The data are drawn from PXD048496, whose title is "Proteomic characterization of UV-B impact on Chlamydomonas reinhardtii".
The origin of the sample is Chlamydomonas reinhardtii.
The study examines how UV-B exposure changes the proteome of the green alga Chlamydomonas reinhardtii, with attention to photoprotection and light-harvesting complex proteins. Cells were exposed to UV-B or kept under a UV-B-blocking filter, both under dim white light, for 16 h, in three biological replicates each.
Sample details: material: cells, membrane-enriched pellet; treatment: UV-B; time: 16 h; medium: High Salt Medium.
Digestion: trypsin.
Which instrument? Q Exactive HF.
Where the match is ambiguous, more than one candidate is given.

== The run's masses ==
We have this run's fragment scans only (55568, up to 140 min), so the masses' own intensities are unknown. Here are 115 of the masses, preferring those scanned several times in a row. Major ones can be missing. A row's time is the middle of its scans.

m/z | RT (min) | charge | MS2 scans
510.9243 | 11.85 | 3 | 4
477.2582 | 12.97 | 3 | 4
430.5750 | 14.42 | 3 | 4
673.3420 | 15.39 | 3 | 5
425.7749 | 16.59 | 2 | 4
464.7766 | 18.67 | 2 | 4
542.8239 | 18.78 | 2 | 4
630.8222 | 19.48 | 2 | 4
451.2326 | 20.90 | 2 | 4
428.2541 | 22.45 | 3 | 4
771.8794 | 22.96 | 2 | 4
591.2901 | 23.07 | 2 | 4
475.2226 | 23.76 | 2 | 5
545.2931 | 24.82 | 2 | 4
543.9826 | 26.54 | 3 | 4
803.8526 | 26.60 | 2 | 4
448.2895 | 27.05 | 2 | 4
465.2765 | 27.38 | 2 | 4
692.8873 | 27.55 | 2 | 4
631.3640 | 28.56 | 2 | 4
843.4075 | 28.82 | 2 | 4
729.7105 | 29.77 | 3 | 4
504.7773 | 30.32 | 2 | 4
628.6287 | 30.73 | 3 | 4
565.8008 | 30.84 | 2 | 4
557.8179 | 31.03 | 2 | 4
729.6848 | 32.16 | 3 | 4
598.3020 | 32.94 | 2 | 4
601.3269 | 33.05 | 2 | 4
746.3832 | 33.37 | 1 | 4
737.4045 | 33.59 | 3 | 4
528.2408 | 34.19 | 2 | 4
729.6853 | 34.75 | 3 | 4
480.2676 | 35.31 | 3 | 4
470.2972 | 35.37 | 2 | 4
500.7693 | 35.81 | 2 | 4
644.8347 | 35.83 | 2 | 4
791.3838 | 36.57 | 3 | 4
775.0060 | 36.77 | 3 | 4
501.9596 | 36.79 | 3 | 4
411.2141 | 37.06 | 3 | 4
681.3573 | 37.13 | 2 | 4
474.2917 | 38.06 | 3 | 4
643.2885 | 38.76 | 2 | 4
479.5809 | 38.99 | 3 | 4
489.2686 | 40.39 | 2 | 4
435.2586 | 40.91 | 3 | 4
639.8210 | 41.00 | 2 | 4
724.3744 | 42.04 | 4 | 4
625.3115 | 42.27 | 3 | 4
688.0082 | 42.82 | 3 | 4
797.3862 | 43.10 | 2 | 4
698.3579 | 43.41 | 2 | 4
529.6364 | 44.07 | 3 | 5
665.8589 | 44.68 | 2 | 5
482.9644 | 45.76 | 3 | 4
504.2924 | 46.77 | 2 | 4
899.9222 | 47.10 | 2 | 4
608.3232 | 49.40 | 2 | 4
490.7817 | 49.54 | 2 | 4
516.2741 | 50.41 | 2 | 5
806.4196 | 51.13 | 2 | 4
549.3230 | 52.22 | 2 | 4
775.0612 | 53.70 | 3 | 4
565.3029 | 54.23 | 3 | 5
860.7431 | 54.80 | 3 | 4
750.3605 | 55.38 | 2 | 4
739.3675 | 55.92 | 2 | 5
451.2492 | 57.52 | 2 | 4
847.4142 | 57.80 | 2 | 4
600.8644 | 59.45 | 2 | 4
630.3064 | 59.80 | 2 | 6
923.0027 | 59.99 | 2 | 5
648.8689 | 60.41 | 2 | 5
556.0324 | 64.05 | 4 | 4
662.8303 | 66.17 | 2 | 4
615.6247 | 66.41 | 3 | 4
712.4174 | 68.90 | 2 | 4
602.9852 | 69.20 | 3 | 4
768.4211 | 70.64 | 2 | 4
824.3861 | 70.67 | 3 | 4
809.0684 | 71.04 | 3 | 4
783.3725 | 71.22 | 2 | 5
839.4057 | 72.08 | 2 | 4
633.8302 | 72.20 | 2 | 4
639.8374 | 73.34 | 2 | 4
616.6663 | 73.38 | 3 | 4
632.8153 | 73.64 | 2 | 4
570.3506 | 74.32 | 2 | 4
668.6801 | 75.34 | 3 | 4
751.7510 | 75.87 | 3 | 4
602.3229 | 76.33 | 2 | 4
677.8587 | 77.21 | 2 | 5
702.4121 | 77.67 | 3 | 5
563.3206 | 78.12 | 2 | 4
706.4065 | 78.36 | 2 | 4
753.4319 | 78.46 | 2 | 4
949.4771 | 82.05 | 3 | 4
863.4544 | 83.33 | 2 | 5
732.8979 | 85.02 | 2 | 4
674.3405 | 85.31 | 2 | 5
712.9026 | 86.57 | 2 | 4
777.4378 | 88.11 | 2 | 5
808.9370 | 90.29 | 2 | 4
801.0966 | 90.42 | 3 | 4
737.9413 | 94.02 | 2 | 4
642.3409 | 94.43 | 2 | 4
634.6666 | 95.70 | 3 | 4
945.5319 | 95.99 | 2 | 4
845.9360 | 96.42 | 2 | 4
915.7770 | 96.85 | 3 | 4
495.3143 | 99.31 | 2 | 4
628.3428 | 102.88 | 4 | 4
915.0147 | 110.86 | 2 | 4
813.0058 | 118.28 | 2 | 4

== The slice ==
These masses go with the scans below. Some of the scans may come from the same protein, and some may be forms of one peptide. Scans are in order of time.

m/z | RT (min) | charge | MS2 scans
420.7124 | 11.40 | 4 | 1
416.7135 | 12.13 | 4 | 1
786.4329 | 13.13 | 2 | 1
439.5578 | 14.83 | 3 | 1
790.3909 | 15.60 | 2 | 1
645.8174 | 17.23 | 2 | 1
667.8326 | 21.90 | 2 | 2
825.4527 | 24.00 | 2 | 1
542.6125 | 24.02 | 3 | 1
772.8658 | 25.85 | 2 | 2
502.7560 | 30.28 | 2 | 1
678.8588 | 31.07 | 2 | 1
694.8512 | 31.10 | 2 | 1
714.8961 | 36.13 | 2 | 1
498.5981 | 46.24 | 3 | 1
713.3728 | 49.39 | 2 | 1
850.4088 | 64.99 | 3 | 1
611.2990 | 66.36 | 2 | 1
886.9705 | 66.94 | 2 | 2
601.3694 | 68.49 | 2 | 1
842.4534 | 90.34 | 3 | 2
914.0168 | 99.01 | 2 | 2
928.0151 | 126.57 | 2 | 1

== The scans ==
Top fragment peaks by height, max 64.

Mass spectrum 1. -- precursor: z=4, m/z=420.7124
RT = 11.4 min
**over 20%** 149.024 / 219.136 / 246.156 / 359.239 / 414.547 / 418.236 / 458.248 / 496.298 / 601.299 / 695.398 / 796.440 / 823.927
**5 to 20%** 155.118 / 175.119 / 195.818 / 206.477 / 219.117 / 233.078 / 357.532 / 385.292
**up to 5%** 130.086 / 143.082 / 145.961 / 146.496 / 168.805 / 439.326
Best hit: M[Oxidation]VTGDNIHTAQHIAR (prob. 90%)
Protein: Calcium-transporting ATPase (CHLRE_09g388850v5, A0A2K3DDM4)
Matched peaks:
| m/z | ion |
|---|---|
| 796.44 | y_7 |
| 695.40 | y_6 |
| 496.30 | y_4 |
| 458.25 | y_8-H2O^2 |
| 359.24 | y_3 |
| 246.16 | y_2 |
| 175.12 | y_1 |
| 219.12 | a_2 |

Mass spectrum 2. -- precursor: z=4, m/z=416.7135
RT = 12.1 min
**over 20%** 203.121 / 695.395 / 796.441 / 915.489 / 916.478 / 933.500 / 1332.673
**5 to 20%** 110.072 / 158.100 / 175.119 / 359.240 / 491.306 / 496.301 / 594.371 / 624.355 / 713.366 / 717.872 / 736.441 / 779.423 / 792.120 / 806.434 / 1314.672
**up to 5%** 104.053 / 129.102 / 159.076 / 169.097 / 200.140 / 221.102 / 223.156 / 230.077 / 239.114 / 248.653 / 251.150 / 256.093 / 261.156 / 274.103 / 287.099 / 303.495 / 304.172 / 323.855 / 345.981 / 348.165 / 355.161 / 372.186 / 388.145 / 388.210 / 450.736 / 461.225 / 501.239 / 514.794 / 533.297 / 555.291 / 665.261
Relative to scan 1, the neutral mass is about 16.00 Da lighter. Shared peaks include scan 1's y_1, y_3, y_4, y_6 and y_7.
Best hit: MVTGDNIHTAQHIAR (prob. 99%)
Protein: Calcium-transporting ATPase (CHLRE_09g388850v5, A0A2K3DDM4)
Matched peaks:
| m/z | ion |
|---|---|
| 933.50 | y_8 |
| 796.44 | y_7 |
| 695.40 | y_6 |
| 915.49 | y_8-H2O |
| 1332.67 | y_12 |
| 203.12 | a_2 |
| 916.48 | y_8-NH3 |
| 496.30 | y_4 |
| 624.36 | y_5 |
| 359.24 | y_3 |
| 1314.67 | y_12-H2O |
| 175.12 | y_1 |
| 110.07 | immonium H |
| 514.79 | y_9-H2O^2 |
| 388.15 | int TGDN |
| 104.05 | immonium M |
| 287.10 | int GDN |
| 248.65 | y_4^2 |
| 274.10 | int TGD |
| 239.11 | int HT |
| 251.15 | int IH |
| 159.08 | int TG |
| 230.08 | int DN |
| 304.17 | a_3 |
| 221.10 | int HT-H2O |
| 256.09 | int TGD-H2O |
| 223.16 | int IH-CO |

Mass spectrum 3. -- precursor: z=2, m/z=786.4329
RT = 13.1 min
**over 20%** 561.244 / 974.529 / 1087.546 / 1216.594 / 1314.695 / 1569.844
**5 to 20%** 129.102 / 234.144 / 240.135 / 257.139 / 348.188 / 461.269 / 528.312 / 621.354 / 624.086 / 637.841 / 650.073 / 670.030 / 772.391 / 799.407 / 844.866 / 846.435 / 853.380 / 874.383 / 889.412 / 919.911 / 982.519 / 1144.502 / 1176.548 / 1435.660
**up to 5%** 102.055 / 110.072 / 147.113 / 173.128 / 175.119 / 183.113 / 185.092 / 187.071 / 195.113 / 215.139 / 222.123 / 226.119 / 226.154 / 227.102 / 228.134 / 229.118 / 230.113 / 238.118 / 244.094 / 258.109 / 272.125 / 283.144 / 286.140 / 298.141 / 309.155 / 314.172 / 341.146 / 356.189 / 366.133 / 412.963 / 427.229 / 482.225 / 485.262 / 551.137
Best hit: KQVQQLEQQLNSK isolated at M+1 (prob. 99%)
Protein: Uncharacterized protein (CHLRE_10g434200v5, A8IAV8)
Matched peaks:
| m/z | ion |
|---|---|
| 1314.70 | y_11 |
| 846.44 | y_7 |
| 982.52 | b_8 |
| 461.27 | y_4 |
| 129.10 | y_1-H2O |
| 348.19 | y_3 |
| 240.14 | b_2-NH3 |
| 234.14 | y_2 |
| 147.11 | y_1 |
| 102.06 | immonium E |

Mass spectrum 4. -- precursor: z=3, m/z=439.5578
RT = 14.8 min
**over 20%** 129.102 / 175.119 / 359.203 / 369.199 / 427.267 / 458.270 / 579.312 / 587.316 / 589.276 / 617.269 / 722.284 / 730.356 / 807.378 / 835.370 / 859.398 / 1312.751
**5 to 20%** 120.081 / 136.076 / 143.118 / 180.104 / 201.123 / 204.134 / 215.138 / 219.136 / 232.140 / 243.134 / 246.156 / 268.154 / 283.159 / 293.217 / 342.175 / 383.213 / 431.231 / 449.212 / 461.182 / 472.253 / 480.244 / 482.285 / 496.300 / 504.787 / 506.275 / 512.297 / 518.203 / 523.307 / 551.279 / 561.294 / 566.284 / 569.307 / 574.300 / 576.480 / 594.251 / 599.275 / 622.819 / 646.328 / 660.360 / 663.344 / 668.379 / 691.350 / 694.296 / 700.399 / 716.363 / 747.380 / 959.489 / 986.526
Best hit: KGC[Carbamidomethyl]DGVLEVPSR (prob. 99%)
Protein: alanine--glyoxylate transaminase (CHLRE_06g294650v5, A8JFJ2)
Matched peaks:
| m/z | ion |
|---|---|
| 587.32 | y_5 |
| 617.27 | b_6 |
| 359.20 | y_3 |
| 458.27 | y_4 |
| 730.36 | b_7 |
| 859.40 | b_8 |
| 175.12 | y_1 |
| 589.28 | a_6 |
| 700.40 | y_6 |
| 569.31 | y_5-H2O |
| 342.18 | y_3-NH3 |
| 518.20 | b_5 |
| 461.18 | b_4 |
| 243.13 | int LE |
| 215.14 | int LE-CO |
| 180.10 | y_3^2 |

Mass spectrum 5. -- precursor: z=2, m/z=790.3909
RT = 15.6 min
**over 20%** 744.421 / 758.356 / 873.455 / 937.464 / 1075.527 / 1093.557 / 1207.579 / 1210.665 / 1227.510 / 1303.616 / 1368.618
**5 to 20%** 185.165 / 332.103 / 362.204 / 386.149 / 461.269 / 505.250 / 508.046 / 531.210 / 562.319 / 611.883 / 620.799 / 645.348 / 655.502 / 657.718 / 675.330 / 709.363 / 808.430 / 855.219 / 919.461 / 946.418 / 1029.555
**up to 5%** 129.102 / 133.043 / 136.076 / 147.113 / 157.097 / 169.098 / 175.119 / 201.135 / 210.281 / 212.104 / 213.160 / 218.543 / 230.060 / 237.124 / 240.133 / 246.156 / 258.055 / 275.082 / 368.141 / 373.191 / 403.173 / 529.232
Best hit: VIC[Carbamidomethyl]NGVEVM[Oxidation]TVGGTK (prob. 99%)
Protein: 50S ribosomal protein L31 (CHLRE_08g365400v5, A8J3Z3)
Matched peaks:
| m/z | ion |
|---|---|
| 937.46 | y_9 |
| 1093.56 | y_11 |
| 744.42 | y_8-CH4SO |
| 362.20 | y_4 |
| 1029.56 | y_11-CH4SO |
| 808.43 | y_8 |
| 709.36 | y_7 |
| 919.46 | y_9-H2O |
| 562.32 | y_6 |
| 185.17 | a_2 |
| 332.10 | int C[Carbamidomethyl]NG |
| 461.27 | y_5 |
| 133.04 | immonium C(cam) |
| 275.08 | int C[Carbamidomethyl]N |
| 373.19 | b_3 |
| 129.10 | y_1-H2O |
| 213.16 | b_2 |
| 147.11 | y_1 |
| 157.10 | int GV |

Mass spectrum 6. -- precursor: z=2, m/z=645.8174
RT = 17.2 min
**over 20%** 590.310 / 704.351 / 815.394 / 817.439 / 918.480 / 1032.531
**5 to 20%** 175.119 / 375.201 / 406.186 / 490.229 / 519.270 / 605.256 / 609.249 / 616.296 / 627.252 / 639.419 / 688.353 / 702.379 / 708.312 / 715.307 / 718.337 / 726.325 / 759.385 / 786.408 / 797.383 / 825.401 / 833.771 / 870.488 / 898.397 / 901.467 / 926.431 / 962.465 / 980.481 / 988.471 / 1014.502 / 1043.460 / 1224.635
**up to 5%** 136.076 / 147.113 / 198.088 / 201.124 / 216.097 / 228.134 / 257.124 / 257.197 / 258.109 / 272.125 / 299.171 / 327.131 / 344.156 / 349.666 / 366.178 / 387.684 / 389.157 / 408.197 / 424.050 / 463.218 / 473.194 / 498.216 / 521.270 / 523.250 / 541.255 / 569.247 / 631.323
Best hit: AGENTLNAIC[Carbamidomethyl]AR isolated at M+1 (prob. 99%)
Protein: ADP-ribosylglycohydrolase (CHLRE_01g016150v5, A0A2K3E5T3)
Matched peaks:
| m/z | ion |
|---|---|
| 704.35 | y_6 |
| 817.44 | y_7 |
| 590.31 | y_5 |
| 918.48 | y_8 |
| 1032.53 | y_9 |
| 519.27 | y_4 |
| 1014.50 | y_9-H2O |
| 406.19 | y_3 |
| 901.47 | y_8-NH3 |
| 175.12 | y_1 |
| 569.25 | b_6-NH3 |
| 389.16 | y_3-NH3 |
| 258.11 | b_3 |
| 299.17 | int LNA |
| 216.10 | int NT |
| 473.19 | b_5 |
| 228.13 | int LN |
| 198.09 | int NT-H2O |

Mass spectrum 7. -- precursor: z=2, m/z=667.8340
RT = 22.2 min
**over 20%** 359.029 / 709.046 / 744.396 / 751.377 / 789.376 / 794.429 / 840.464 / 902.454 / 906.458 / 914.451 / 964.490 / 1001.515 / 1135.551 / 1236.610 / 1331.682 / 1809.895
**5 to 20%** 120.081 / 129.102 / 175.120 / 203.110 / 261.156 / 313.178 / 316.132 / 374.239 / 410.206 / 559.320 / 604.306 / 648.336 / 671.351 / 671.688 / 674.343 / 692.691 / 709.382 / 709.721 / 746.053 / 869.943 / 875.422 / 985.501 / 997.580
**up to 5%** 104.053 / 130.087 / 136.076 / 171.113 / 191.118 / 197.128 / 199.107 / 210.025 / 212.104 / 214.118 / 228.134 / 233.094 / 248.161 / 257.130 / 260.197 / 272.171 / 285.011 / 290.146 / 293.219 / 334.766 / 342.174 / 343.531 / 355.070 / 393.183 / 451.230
Best hit: TTMVLDDGQLNK (prob. 99%)
Protein: 50S ribosomal protein L31 (CHLRE_08g365400v5, A8J3Z3)
Matched peaks:
| m/z | ion |
|---|---|
| 902.45 | y_8 |
| 1001.52 | y_9 |
| 789.38 | y_7 |
| 316.13 | b_3-H2O |
| 559.32 | y_5 |
| 674.34 | y_6 |
| 129.10 | y_1-H2O |
| 374.24 | y_3 |
| 261.16 | y_2 |
| 130.09 | y_1-NH3 |
| 104.05 | immonium M |

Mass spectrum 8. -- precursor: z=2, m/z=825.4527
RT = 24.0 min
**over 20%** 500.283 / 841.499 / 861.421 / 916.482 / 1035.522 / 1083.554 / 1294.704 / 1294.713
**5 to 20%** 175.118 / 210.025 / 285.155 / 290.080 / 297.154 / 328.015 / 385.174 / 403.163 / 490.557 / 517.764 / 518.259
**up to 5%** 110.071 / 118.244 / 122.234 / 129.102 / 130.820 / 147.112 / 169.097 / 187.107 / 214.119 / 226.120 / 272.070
Best hit: VNAAPPLAPSGSTGALAR (prob. 80%) or anything else (prob. 20%)
Protein: Protein kinase domain-containing protein (CHLRE_09g397586v5, A0A2K3DEP8), if the peptide is right
Matched peaks:
| m/z | ion |
|---|---|
| 1294.71 | y_14 |
| 916.48 | y_10 |
| 285.16 | b_3 |
| 175.12 | y_1 |
| 214.12 | b_2 |

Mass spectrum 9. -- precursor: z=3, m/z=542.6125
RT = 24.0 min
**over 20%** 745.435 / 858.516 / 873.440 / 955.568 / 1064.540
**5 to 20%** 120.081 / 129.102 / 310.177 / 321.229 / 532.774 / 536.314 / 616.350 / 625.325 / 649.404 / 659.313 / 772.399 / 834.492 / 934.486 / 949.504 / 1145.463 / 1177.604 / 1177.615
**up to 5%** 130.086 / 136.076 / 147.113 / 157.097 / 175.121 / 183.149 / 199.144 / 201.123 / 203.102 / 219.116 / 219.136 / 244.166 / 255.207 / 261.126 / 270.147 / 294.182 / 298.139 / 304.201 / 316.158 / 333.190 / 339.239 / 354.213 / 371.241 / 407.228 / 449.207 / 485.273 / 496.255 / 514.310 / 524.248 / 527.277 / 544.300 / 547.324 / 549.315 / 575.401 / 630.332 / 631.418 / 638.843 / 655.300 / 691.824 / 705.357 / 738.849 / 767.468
Best hit: TTM[Oxidation]VLDDGQLNKFK (prob. 99%)
Protein: 50S ribosomal protein L31 (CHLRE_08g365400v5, A8J3Z3)
Matched peaks:
| m/z | ion |
|---|---|
| 1064.54 | y_9 |
| 659.31 | b_6-H2O |
| 1177.62 | y_10 |
| 536.31 | y_4 |
| 129.10 | y_1-H2O |
| 949.50 | y_8 |
| 649.40 | y_5 |
| 834.49 | y_7 |
| 532.77 | y_9^2 |
| 120.08 | immonium F |
| 294.18 | y_2 |
| 130.09 | y_1-NH3 |
| 630.33 | y_11-NH3^2 |
| 638.84 | y_11^2 |
| 147.11 | y_1 |
| 449.21 | b_4 |
| 203.10 | b_2 |
Probable second peptide in the scan: KPLPVFQVR/2 at m/z 542.34, with b_3 339.24, y_4 549.32, y_6 745.44, y_7 858.52, y_8 955.57

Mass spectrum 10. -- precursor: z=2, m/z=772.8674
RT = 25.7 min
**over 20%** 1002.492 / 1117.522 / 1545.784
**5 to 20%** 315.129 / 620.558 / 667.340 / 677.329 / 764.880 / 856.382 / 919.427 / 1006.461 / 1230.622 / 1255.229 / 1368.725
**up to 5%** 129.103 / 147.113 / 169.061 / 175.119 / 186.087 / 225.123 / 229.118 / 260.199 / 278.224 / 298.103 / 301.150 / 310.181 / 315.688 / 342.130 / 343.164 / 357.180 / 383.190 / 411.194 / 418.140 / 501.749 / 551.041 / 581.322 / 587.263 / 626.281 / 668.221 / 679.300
Best hit: ANELDPEVC[Carbamidomethyl]EQLK (prob. 99%)
Protein: Calcium-transporting ATPase (CHLRE_09g388850v5, A0A2K3DDM4)
Matched peaks:
| m/z | ion |
|---|---|
| 1002.49 | y_8 |
| 1117.52 | y_9 |
| 677.33 | y_5 |
| 315.13 | b_3 |
| 186.09 | b_2 |
| 418.14 | int C[Carbamidomethyl]EQ |
| 298.10 | b_3-NH3 |
| 501.75 | y_8^2 |
| 342.13 | int DPE |
| 357.18 | int NEL |
| 129.10 | y_1-H2O |
| 147.11 | y_1 |
| 169.06 | b_2-NH3 |
| 229.12 | int LD |
| 260.20 | y_2 |

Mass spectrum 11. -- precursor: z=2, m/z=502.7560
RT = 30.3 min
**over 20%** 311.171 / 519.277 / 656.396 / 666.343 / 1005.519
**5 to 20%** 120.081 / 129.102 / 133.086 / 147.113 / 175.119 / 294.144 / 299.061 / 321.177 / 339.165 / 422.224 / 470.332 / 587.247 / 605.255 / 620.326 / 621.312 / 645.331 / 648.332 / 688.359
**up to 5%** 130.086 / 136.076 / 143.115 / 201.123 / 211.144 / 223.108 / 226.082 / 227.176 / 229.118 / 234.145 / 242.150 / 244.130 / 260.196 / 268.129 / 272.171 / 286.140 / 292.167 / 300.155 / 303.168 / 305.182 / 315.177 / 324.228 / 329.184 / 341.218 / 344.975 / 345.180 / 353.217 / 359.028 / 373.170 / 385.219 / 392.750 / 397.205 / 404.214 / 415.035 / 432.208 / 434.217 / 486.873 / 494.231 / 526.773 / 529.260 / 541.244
Best hit: [Gln->pyro-Glu]-QNIFPTSSK (prob. 99%)
Protein: Uncharacterized protein (CHLRE_03g164300v5, A0A2K3DWM2)
Matched peaks:
| m/z | ion |
|---|---|
| 519.28 | y_5 |
| 666.34 | y_6 |
| 311.17 | a_3 |
| 422.22 | y_4 |
| 321.18 | y_3 |
| 129.10 | y_1-H2O |
| 339.17 | b_3 |
| 120.08 | immonium F |
| 147.11 | y_1 |
| 648.33 | y_6-H2O |
| 226.08 | b_2 |
| 268.13 | int PTS-H2O |
| 130.09 | y_1-NH3 |
| 286.14 | int PTS |
| 404.21 | y_4-H2O |
| 234.15 | y_2 |
| 373.17 | int PTSS |
| 303.17 | y_3-H2O |

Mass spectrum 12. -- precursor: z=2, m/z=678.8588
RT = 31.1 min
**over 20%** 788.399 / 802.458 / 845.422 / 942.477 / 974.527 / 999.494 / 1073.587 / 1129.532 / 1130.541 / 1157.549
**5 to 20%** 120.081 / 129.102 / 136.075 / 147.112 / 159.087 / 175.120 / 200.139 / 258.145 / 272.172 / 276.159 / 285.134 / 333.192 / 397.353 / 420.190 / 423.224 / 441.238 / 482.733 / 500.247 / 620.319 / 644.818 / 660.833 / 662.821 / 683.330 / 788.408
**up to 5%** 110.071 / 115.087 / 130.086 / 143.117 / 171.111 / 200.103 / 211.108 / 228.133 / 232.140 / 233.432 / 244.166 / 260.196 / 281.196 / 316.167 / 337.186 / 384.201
Best hit: LLMGPGPANAYPR (prob. 99%)
Protein: alanine--glyoxylate transaminase (CHLRE_06g294650v5, A8JFJ2)
Matched peaks:
| m/z | ion |
|---|---|
| 1130.54 | y_11 |
| 942.48 | y_9 |
| 999.49 | y_10 |
| 845.42 | y_8 |
| 788.41 | y_7 |
| 620.32 | y_5 |
| 175.12 | y_1 |
| 500.25 | y_10^2 |
| 136.08 | immonium Y |
| 420.19 | int ANAY |
| 423.22 | y_8^2 |
| 272.17 | y_2 |

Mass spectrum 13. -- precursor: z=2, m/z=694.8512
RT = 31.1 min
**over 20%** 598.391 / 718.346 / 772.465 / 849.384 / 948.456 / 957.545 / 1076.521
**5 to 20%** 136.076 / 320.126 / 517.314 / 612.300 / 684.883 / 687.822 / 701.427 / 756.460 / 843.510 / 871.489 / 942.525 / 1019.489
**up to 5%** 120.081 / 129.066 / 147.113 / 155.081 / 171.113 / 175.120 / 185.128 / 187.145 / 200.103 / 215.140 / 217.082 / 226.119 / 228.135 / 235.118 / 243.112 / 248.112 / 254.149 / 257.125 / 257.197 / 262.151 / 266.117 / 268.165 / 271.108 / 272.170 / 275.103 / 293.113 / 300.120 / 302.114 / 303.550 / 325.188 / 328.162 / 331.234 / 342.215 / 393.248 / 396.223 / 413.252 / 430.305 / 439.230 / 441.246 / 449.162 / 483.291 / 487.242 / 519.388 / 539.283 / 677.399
Best hit: GAALGAVMGAAAGESR (prob. 99%)
Protein: ADP-ribosylglycohydrolase (CHLRE_01g016150v5, A0A2K3E5T3)
Matched peaks:
| m/z | ion |
|---|---|
| 1076.52 | y_12 |
| 849.38 | y_9 |
| 718.35 | y_8 |
| 948.46 | y_10 |
| 1019.49 | y_11 |
| 200.10 | b_3 |
| 175.12 | y_1 |
| 413.25 | a_6 |
| 441.25 | b_6 |
| 217.08 | int ES |
| 262.15 | y_2 |
| 171.11 | int LG |
| 185.13 | int AL |
| 228.14 | int GAV |
| 129.07 | b_2 |

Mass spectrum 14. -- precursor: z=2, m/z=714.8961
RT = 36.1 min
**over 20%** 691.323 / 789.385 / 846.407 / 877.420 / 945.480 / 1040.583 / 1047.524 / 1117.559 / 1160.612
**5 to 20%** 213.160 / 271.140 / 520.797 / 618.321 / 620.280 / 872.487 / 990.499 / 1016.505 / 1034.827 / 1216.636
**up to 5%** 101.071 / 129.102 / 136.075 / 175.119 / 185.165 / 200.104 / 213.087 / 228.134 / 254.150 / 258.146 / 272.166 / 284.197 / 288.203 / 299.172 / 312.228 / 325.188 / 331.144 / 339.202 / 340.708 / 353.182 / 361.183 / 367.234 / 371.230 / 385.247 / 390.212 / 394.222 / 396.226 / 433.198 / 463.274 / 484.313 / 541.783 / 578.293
Best hit: VLVTAVGPNSTWGK (prob. 99%)
Protein: Calcium-transporting ATPase (CHLRE_09g388850v5, A0A2K3DDM4)
Matched peaks:
| m/z | ion |
|---|---|
| 846.41 | y_8 |
| 945.48 | y_9 |
| 1117.56 | y_11 |
| 789.39 | y_7 |
| 1016.51 | y_10 |
| 1216.64 | y_12 |
| 213.16 | b_2 |
| 578.29 | y_5 |
| 185.17 | a_2 |
| 390.21 | y_3 |
| 254.15 | int VGP |
| 484.31 | b_5 |
| 228.13 | int AVG |
| 385.25 | int LVTA |
| 371.23 | int VTAV |
| 129.10 | y_1-H2O |
| 312.23 | b_3 |
| 325.19 | int AVGP |
Probable second peptide in the scan: AAQLGLSVAC[Carbamidomethyl]VEGR/2 at m/z 715.87, with y_1 175.12, b_3 271.14, y_3 361.18, y_5 620.28, y_6 691.32, y_8 877.42, y_9 990.50, y_10 1047.52, y_11 1160.61

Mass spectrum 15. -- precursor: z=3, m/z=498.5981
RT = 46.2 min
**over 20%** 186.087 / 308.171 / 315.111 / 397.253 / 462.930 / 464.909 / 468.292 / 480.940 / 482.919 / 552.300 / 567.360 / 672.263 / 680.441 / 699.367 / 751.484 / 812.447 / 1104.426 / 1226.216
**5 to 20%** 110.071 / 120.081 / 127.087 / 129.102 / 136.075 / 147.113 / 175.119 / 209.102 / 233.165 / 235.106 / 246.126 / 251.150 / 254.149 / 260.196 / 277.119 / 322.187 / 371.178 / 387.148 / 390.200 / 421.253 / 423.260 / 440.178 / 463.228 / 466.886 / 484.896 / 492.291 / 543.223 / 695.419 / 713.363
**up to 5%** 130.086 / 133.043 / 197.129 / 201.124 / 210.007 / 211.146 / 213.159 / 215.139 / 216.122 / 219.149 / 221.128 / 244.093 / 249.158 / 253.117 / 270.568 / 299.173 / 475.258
Best hit: GPC[Carbamidomethyl]IDEAALVAHLK (prob. 99%)
Protein: Uncharacterized protein (CHLRE_06g295450v5, A8IPI7)
Matched peaks:
| m/z | ion |
|---|---|
| 567.36 | y_5 |
| 468.29 | y_4 |
| 680.44 | y_6 |
| 751.48 | y_7 |
| 672.26 | b_6 |
| 397.25 | y_3 |
| 315.11 | b_3 |
| 308.17 | int VAH |
| 421.25 | int LVAH |
| 543.22 | b_5 |
| 260.20 | y_2 |
| 387.15 | int DEAA |
| 147.11 | y_1 |
| 322.19 | int AHL |
| 129.10 | y_1-H2O |
| 127.09 | a_2 |
| 110.07 | immonium H |
| 130.09 | y_1-NH3 |
| 133.04 | immonium C(cam) |
Probable second peptide in the scan: GQLFEYLK/2 at m/z 499.27, with b_2 186.09, b_3 299.17, y_3 423.26, y_4 552.30, y_5 699.37

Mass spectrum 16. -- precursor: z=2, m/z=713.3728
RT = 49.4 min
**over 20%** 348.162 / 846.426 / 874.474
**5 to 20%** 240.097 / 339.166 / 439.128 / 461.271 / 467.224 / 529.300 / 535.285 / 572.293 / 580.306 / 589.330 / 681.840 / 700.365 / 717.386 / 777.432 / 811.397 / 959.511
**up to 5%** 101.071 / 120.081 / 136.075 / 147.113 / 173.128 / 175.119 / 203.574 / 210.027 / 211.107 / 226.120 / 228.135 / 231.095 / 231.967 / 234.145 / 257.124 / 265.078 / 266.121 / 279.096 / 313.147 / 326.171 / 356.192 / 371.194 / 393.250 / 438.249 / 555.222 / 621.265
Best hit: [Gln->pyro-Glu]-QVQQLEQQLNSK (prob. 99%)
Protein: Uncharacterized protein (CHLRE_10g434200v5, A8IAV8)
Matched peaks:
| m/z | ion |
|---|---|
| 846.43 | y_7 |
| 959.51 | y_8 |
| 339.17 | b_3 |
| 700.37 | y_6-NH3 |
| 580.31 | b_5 |
| 717.39 | y_6 |
| 467.22 | b_4 |
| 572.29 | y_5-NH3 |
| 589.33 | y_5 |
| 461.27 | y_4 |
| 535.29 | y_9-H2O^2 |
| 356.19 | int VQQ |
| 371.19 | int QLE |
| 234.15 | y_2 |
| 211.11 | b_2 |
| 147.11 | y_1 |
| 101.07 | immonium Q |

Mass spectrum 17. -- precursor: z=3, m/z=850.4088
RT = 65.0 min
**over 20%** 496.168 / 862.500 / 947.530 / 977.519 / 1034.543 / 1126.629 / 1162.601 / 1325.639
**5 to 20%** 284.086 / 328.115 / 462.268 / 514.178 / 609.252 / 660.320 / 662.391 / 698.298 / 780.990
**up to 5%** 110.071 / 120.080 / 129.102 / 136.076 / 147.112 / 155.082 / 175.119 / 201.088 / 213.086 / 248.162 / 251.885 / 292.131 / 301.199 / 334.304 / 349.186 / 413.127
Best hit: [Gln->pyro-Glu]-QGDETLAQVNNAYQGDSLTVISSR (prob. 99%)
Protein: Uncharacterized protein (CHLRE_03g164300v5, A0A2K3DWM2)
Matched peaks:
| m/z | ion |
|---|---|
| 1034.54 | y_10 |
| 1162.60 | y_11 |
| 496.17 | b_5-H2O |
| 862.50 | y_8 |
| 977.52 | y_9 |
| 609.25 | b_6-H2O |
| 514.18 | b_5 |
| 698.30 | b_7 |
| 662.39 | y_6 |
| 462.27 | y_4 |
| 284.09 | b_3 |
| 413.13 | b_4 |
| 136.08 | immonium Y |
| 349.19 | y_3 |
| 292.13 | int YQ |
| 175.12 | y_1 |

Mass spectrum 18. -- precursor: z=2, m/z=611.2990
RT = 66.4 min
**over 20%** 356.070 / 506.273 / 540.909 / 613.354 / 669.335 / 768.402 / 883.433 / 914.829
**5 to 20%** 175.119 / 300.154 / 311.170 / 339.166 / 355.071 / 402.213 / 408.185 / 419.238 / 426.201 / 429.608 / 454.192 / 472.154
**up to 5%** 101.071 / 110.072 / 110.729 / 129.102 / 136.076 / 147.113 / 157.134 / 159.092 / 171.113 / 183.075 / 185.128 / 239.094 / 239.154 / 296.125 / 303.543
Best hit: [Gln->pyro-Glu]-QNLDVYSPFR (prob. 99%)
Protein: ATP-dependent Clp protease proteolytic subunit (clpP, P42380)
Matched peaks:
| m/z | ion |
|---|---|
| 669.34 | y_5 |
| 883.43 | y_7 |
| 768.40 | y_6 |
| 506.27 | y_4 |
| 454.19 | b_4 |
| 339.17 | b_3 |
| 419.24 | y_3 |
| 402.21 | y_3-NH3 |
| 426.20 | a_4 |
| 175.12 | y_1 |
| 311.17 | a_3 |
| 136.08 | immonium Y |
| 101.07 | immonium Q |

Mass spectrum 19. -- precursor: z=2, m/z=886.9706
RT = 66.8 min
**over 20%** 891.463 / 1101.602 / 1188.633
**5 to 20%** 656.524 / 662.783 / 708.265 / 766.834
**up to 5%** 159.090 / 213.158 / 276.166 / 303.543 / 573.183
Best hit: VLGEWSPIPVTYAGGAR (prob. 90%)
Protein: 1-(5-phosphoribosyl)-5-[(5-phosphoribosylamino)methylideneamino] imidazole-4-carboxamide isomerase HISN3, chloroplastic (CHLRE_12g495300v5, A8JDM6)
Matched peaks:
| m/z | ion |
|---|---|
| 1101.60 | y_11 |
| 1188.63 | y_12 |
| 891.46 | y_9 |
| 213.16 | b_2 |
| 159.09 | immonium W |

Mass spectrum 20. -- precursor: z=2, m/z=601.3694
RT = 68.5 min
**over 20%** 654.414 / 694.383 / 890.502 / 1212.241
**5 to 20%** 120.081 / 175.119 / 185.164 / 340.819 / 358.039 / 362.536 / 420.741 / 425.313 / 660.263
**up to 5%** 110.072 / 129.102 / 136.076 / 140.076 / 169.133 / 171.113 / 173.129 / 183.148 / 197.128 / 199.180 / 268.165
Best hit: VLVPVAFTLSR (prob. 25%) or anything else (prob. 75%)
Protein: Symplekin (CHLRE_02g099200v5, A0A2K3E241), if the peptide is right
Matched peaks:
| m/z | ion |
|---|---|
| 890.50 | y_8 |
| 694.38 | y_6 |
| 185.16 | a_2 |
| 175.12 | y_1 |
| 120.08 | immonium F |
| 268.17 | int PVA |
| 169.13 | int VP-CO |
| 197.13 | int VP |
| 171.11 | int VA |

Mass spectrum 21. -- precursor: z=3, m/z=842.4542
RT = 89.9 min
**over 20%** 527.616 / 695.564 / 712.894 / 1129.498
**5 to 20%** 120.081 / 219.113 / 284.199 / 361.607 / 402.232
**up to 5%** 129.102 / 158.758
Best hit: FAELEELAVVPILQAGKAEDPSAK (prob. 60%) or anything else (prob. 40%)
Protein: 50S ribosomal protein L31 (CHLRE_08g365400v5, A8J3Z3), if the peptide is right
Matched peaks:
| m/z | ion |
|---|---|
| 712.89 | y_14^2 |
| 402.23 | y_4 |
| 219.11 | b_2 |
| 284.20 | int LAV |
| 120.08 | immonium F |
| 129.10 | y_1-H2O |

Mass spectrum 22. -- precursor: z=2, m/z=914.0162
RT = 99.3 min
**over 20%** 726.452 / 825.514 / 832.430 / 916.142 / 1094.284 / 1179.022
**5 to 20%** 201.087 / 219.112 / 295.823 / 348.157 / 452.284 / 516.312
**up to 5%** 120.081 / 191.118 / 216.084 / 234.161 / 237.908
Best hit: FAELEELAVVPILQAGK (prob. 90%)
Protein: 50S ribosomal protein L31 (CHLRE_08g365400v5, A8J3Z3)
Matched peaks:
| m/z | ion |
|---|---|
| 726.45 | y_7 |
| 825.51 | y_8 |
| 452.28 | int PILQ |
| 516.31 | y_5 |
| 348.16 | b_3 |
| 219.11 | b_2 |
| 201.09 | int AE |
| 191.12 | a_2 |
| 120.08 | immonium F |

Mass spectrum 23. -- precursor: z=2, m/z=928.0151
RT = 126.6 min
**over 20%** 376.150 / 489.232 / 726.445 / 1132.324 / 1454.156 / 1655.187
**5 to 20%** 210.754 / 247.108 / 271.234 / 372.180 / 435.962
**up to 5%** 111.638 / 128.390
Best hit: [Formyl]-FAELEELAVVPILQAGK (prob. 40%) or anything else (prob. 60%)
Protein: 50S ribosomal protein L31 (CHLRE_08g365400v5, A8J3Z3), if the peptide is right
Matched peaks:
| m/z | ion |
|---|---|
| 726.45 | y_7 |
| 376.15 | b_3 |
| 489.23 | b_4 |
| 247.11 | b_2 |

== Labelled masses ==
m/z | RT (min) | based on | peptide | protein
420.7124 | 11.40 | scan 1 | M[Oxidation]VTGDNIHTAQHIAR | Calcium-transporting ATPase (A0A2K3DDM4)
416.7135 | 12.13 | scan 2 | MVTGDNIHTAQHIAR | Calcium-transporting ATPase (A0A2K3DDM4)
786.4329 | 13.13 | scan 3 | KQVQQLEQQLNSK isolated at M+1 | Uncharacterized protein (A8IAV8)
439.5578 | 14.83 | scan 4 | KGC[Carbamidomethyl]DGVLEVPSR | alanine--glyoxylate transaminase (A8JFJ2)
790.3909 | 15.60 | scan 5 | VIC[Carbamidomethyl]NGVEVM[Oxidation]TVGGTK | 50S ribosomal protein L31 (A8J3Z3)
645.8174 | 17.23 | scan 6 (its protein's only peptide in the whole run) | AGENTLNAIC[Carbamidomethyl]AR isolated at M+1 | ADP-ribosylglycohydrolase (A0A2K3E5T3) (rests on one peptide)
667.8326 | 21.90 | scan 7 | TTMVLDDGQLNK | 50S ribosomal protein L31 (A8J3Z3)
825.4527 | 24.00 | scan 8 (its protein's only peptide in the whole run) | VNAAPPLAPSGSTGALAR (uncertain) | Protein kinase domain-containing protein (A0A2K3DEP8), if the peptide is right (rests on one peptide)
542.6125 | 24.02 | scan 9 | TTM[Oxidation]VLDDGQLNKFK | 50S ribosomal protein L31 (A8J3Z3)
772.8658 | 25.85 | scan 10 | ANELDPEVC[Carbamidomethyl]EQLK | Calcium-transporting ATPase (A0A2K3DDM4)
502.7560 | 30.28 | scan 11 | [Gln->pyro-Glu]-QNIFPTSSK | Uncharacterized protein (A0A2K3DWM2)
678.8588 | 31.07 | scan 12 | LLMGPGPANAYPR | alanine--glyoxylate transaminase (A8JFJ2)
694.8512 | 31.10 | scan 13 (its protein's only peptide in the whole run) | GAALGAVMGAAAGESR | ADP-ribosylglycohydrolase (A0A2K3E5T3) (rests on one peptide)
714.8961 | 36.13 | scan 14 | VLVTAVGPNSTWGK | Calcium-transporting ATPase (A0A2K3DDM4)
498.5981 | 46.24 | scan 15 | GPC[Carbamidomethyl]IDEAALVAHLK | Uncharacterized protein (A8IPI7)
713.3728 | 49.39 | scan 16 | [Gln->pyro-Glu]-QVQQLEQQLNSK | Uncharacterized protein (A8IAV8)
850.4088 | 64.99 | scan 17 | [Gln->pyro-Glu]-QGDETLAQVNNAYQGDSLTVISSR | Uncharacterized protein (A0A2K3DWM2)
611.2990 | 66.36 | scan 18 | [Gln->pyro-Glu]-QNLDVYSPFR | clpP
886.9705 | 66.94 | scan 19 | VLGEWSPIPVTYAGGAR | 1-(5-phosphoribosyl)-5-[(5-phosphoribosylamino)methylideneamino] imidazole-4-carboxamide isomerase HISN3, chloroplastic (A8JDM6)
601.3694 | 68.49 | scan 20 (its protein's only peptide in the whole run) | VLVPVAFTLSR (only a guess) | Symplekin (A0A2K3E241), if the peptide is right (rests on one peptide)
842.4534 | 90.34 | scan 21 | FAELEELAVVPILQAGKAEDPSAK (uncertain) | 50S ribosomal protein L31 (A8J3Z3), if the peptide is right
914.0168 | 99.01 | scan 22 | FAELEELAVVPILQAGK | 50S ribosomal protein L31 (A8J3Z3)
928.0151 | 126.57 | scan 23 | [Formyl]-FAELEELAVVPILQAGK (only a guess) | 50S ribosomal protein L31 (A8J3Z3), if the peptide is right

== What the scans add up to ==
- Scans 1, 2, 10 and 14: 3 peptides of Calcium-transporting ATPase (CHLRE_09g388850v5, A0A2K3DDM4). These scans cover residues 249-262, 411-423 and 610-624 of its 1168 residues.
- Scans 3 and 16: 2 peptides of Uncharacterized protein (CHLRE_10g434200v5, A8IAV8). These scans cover residues 93-105 of its 173 residues.
- Scans 4 and 12: 2 peptides of alanine--glyoxylate transaminase (CHLRE_06g294650v5, A8JFJ2). These scans cover residues 45-69 of its 422 residues.
- Scans 5, 7, 9 and 22: 4 peptides of 50S ribosomal protein L31 (CHLRE_08g365400v5, A8J3Z3). These scans cover residues 49-63, 83-96 and 99-115 of its 136 residues. Scans 21 and 23 may belong here too.
- Scans 6 and 13: 2 peptides of ADP-ribosylglycohydrolase (CHLRE_01g016150v5, A0A2K3E5T3). These scans cover residues 102-113 and 311-326 of its 376 residues.
- Scans 11 and 17: 2 peptides of Uncharacterized protein (CHLRE_03g164300v5, A0A2K3DWM2). These scans cover residues 52-60 and 103-126 of its 131 residues.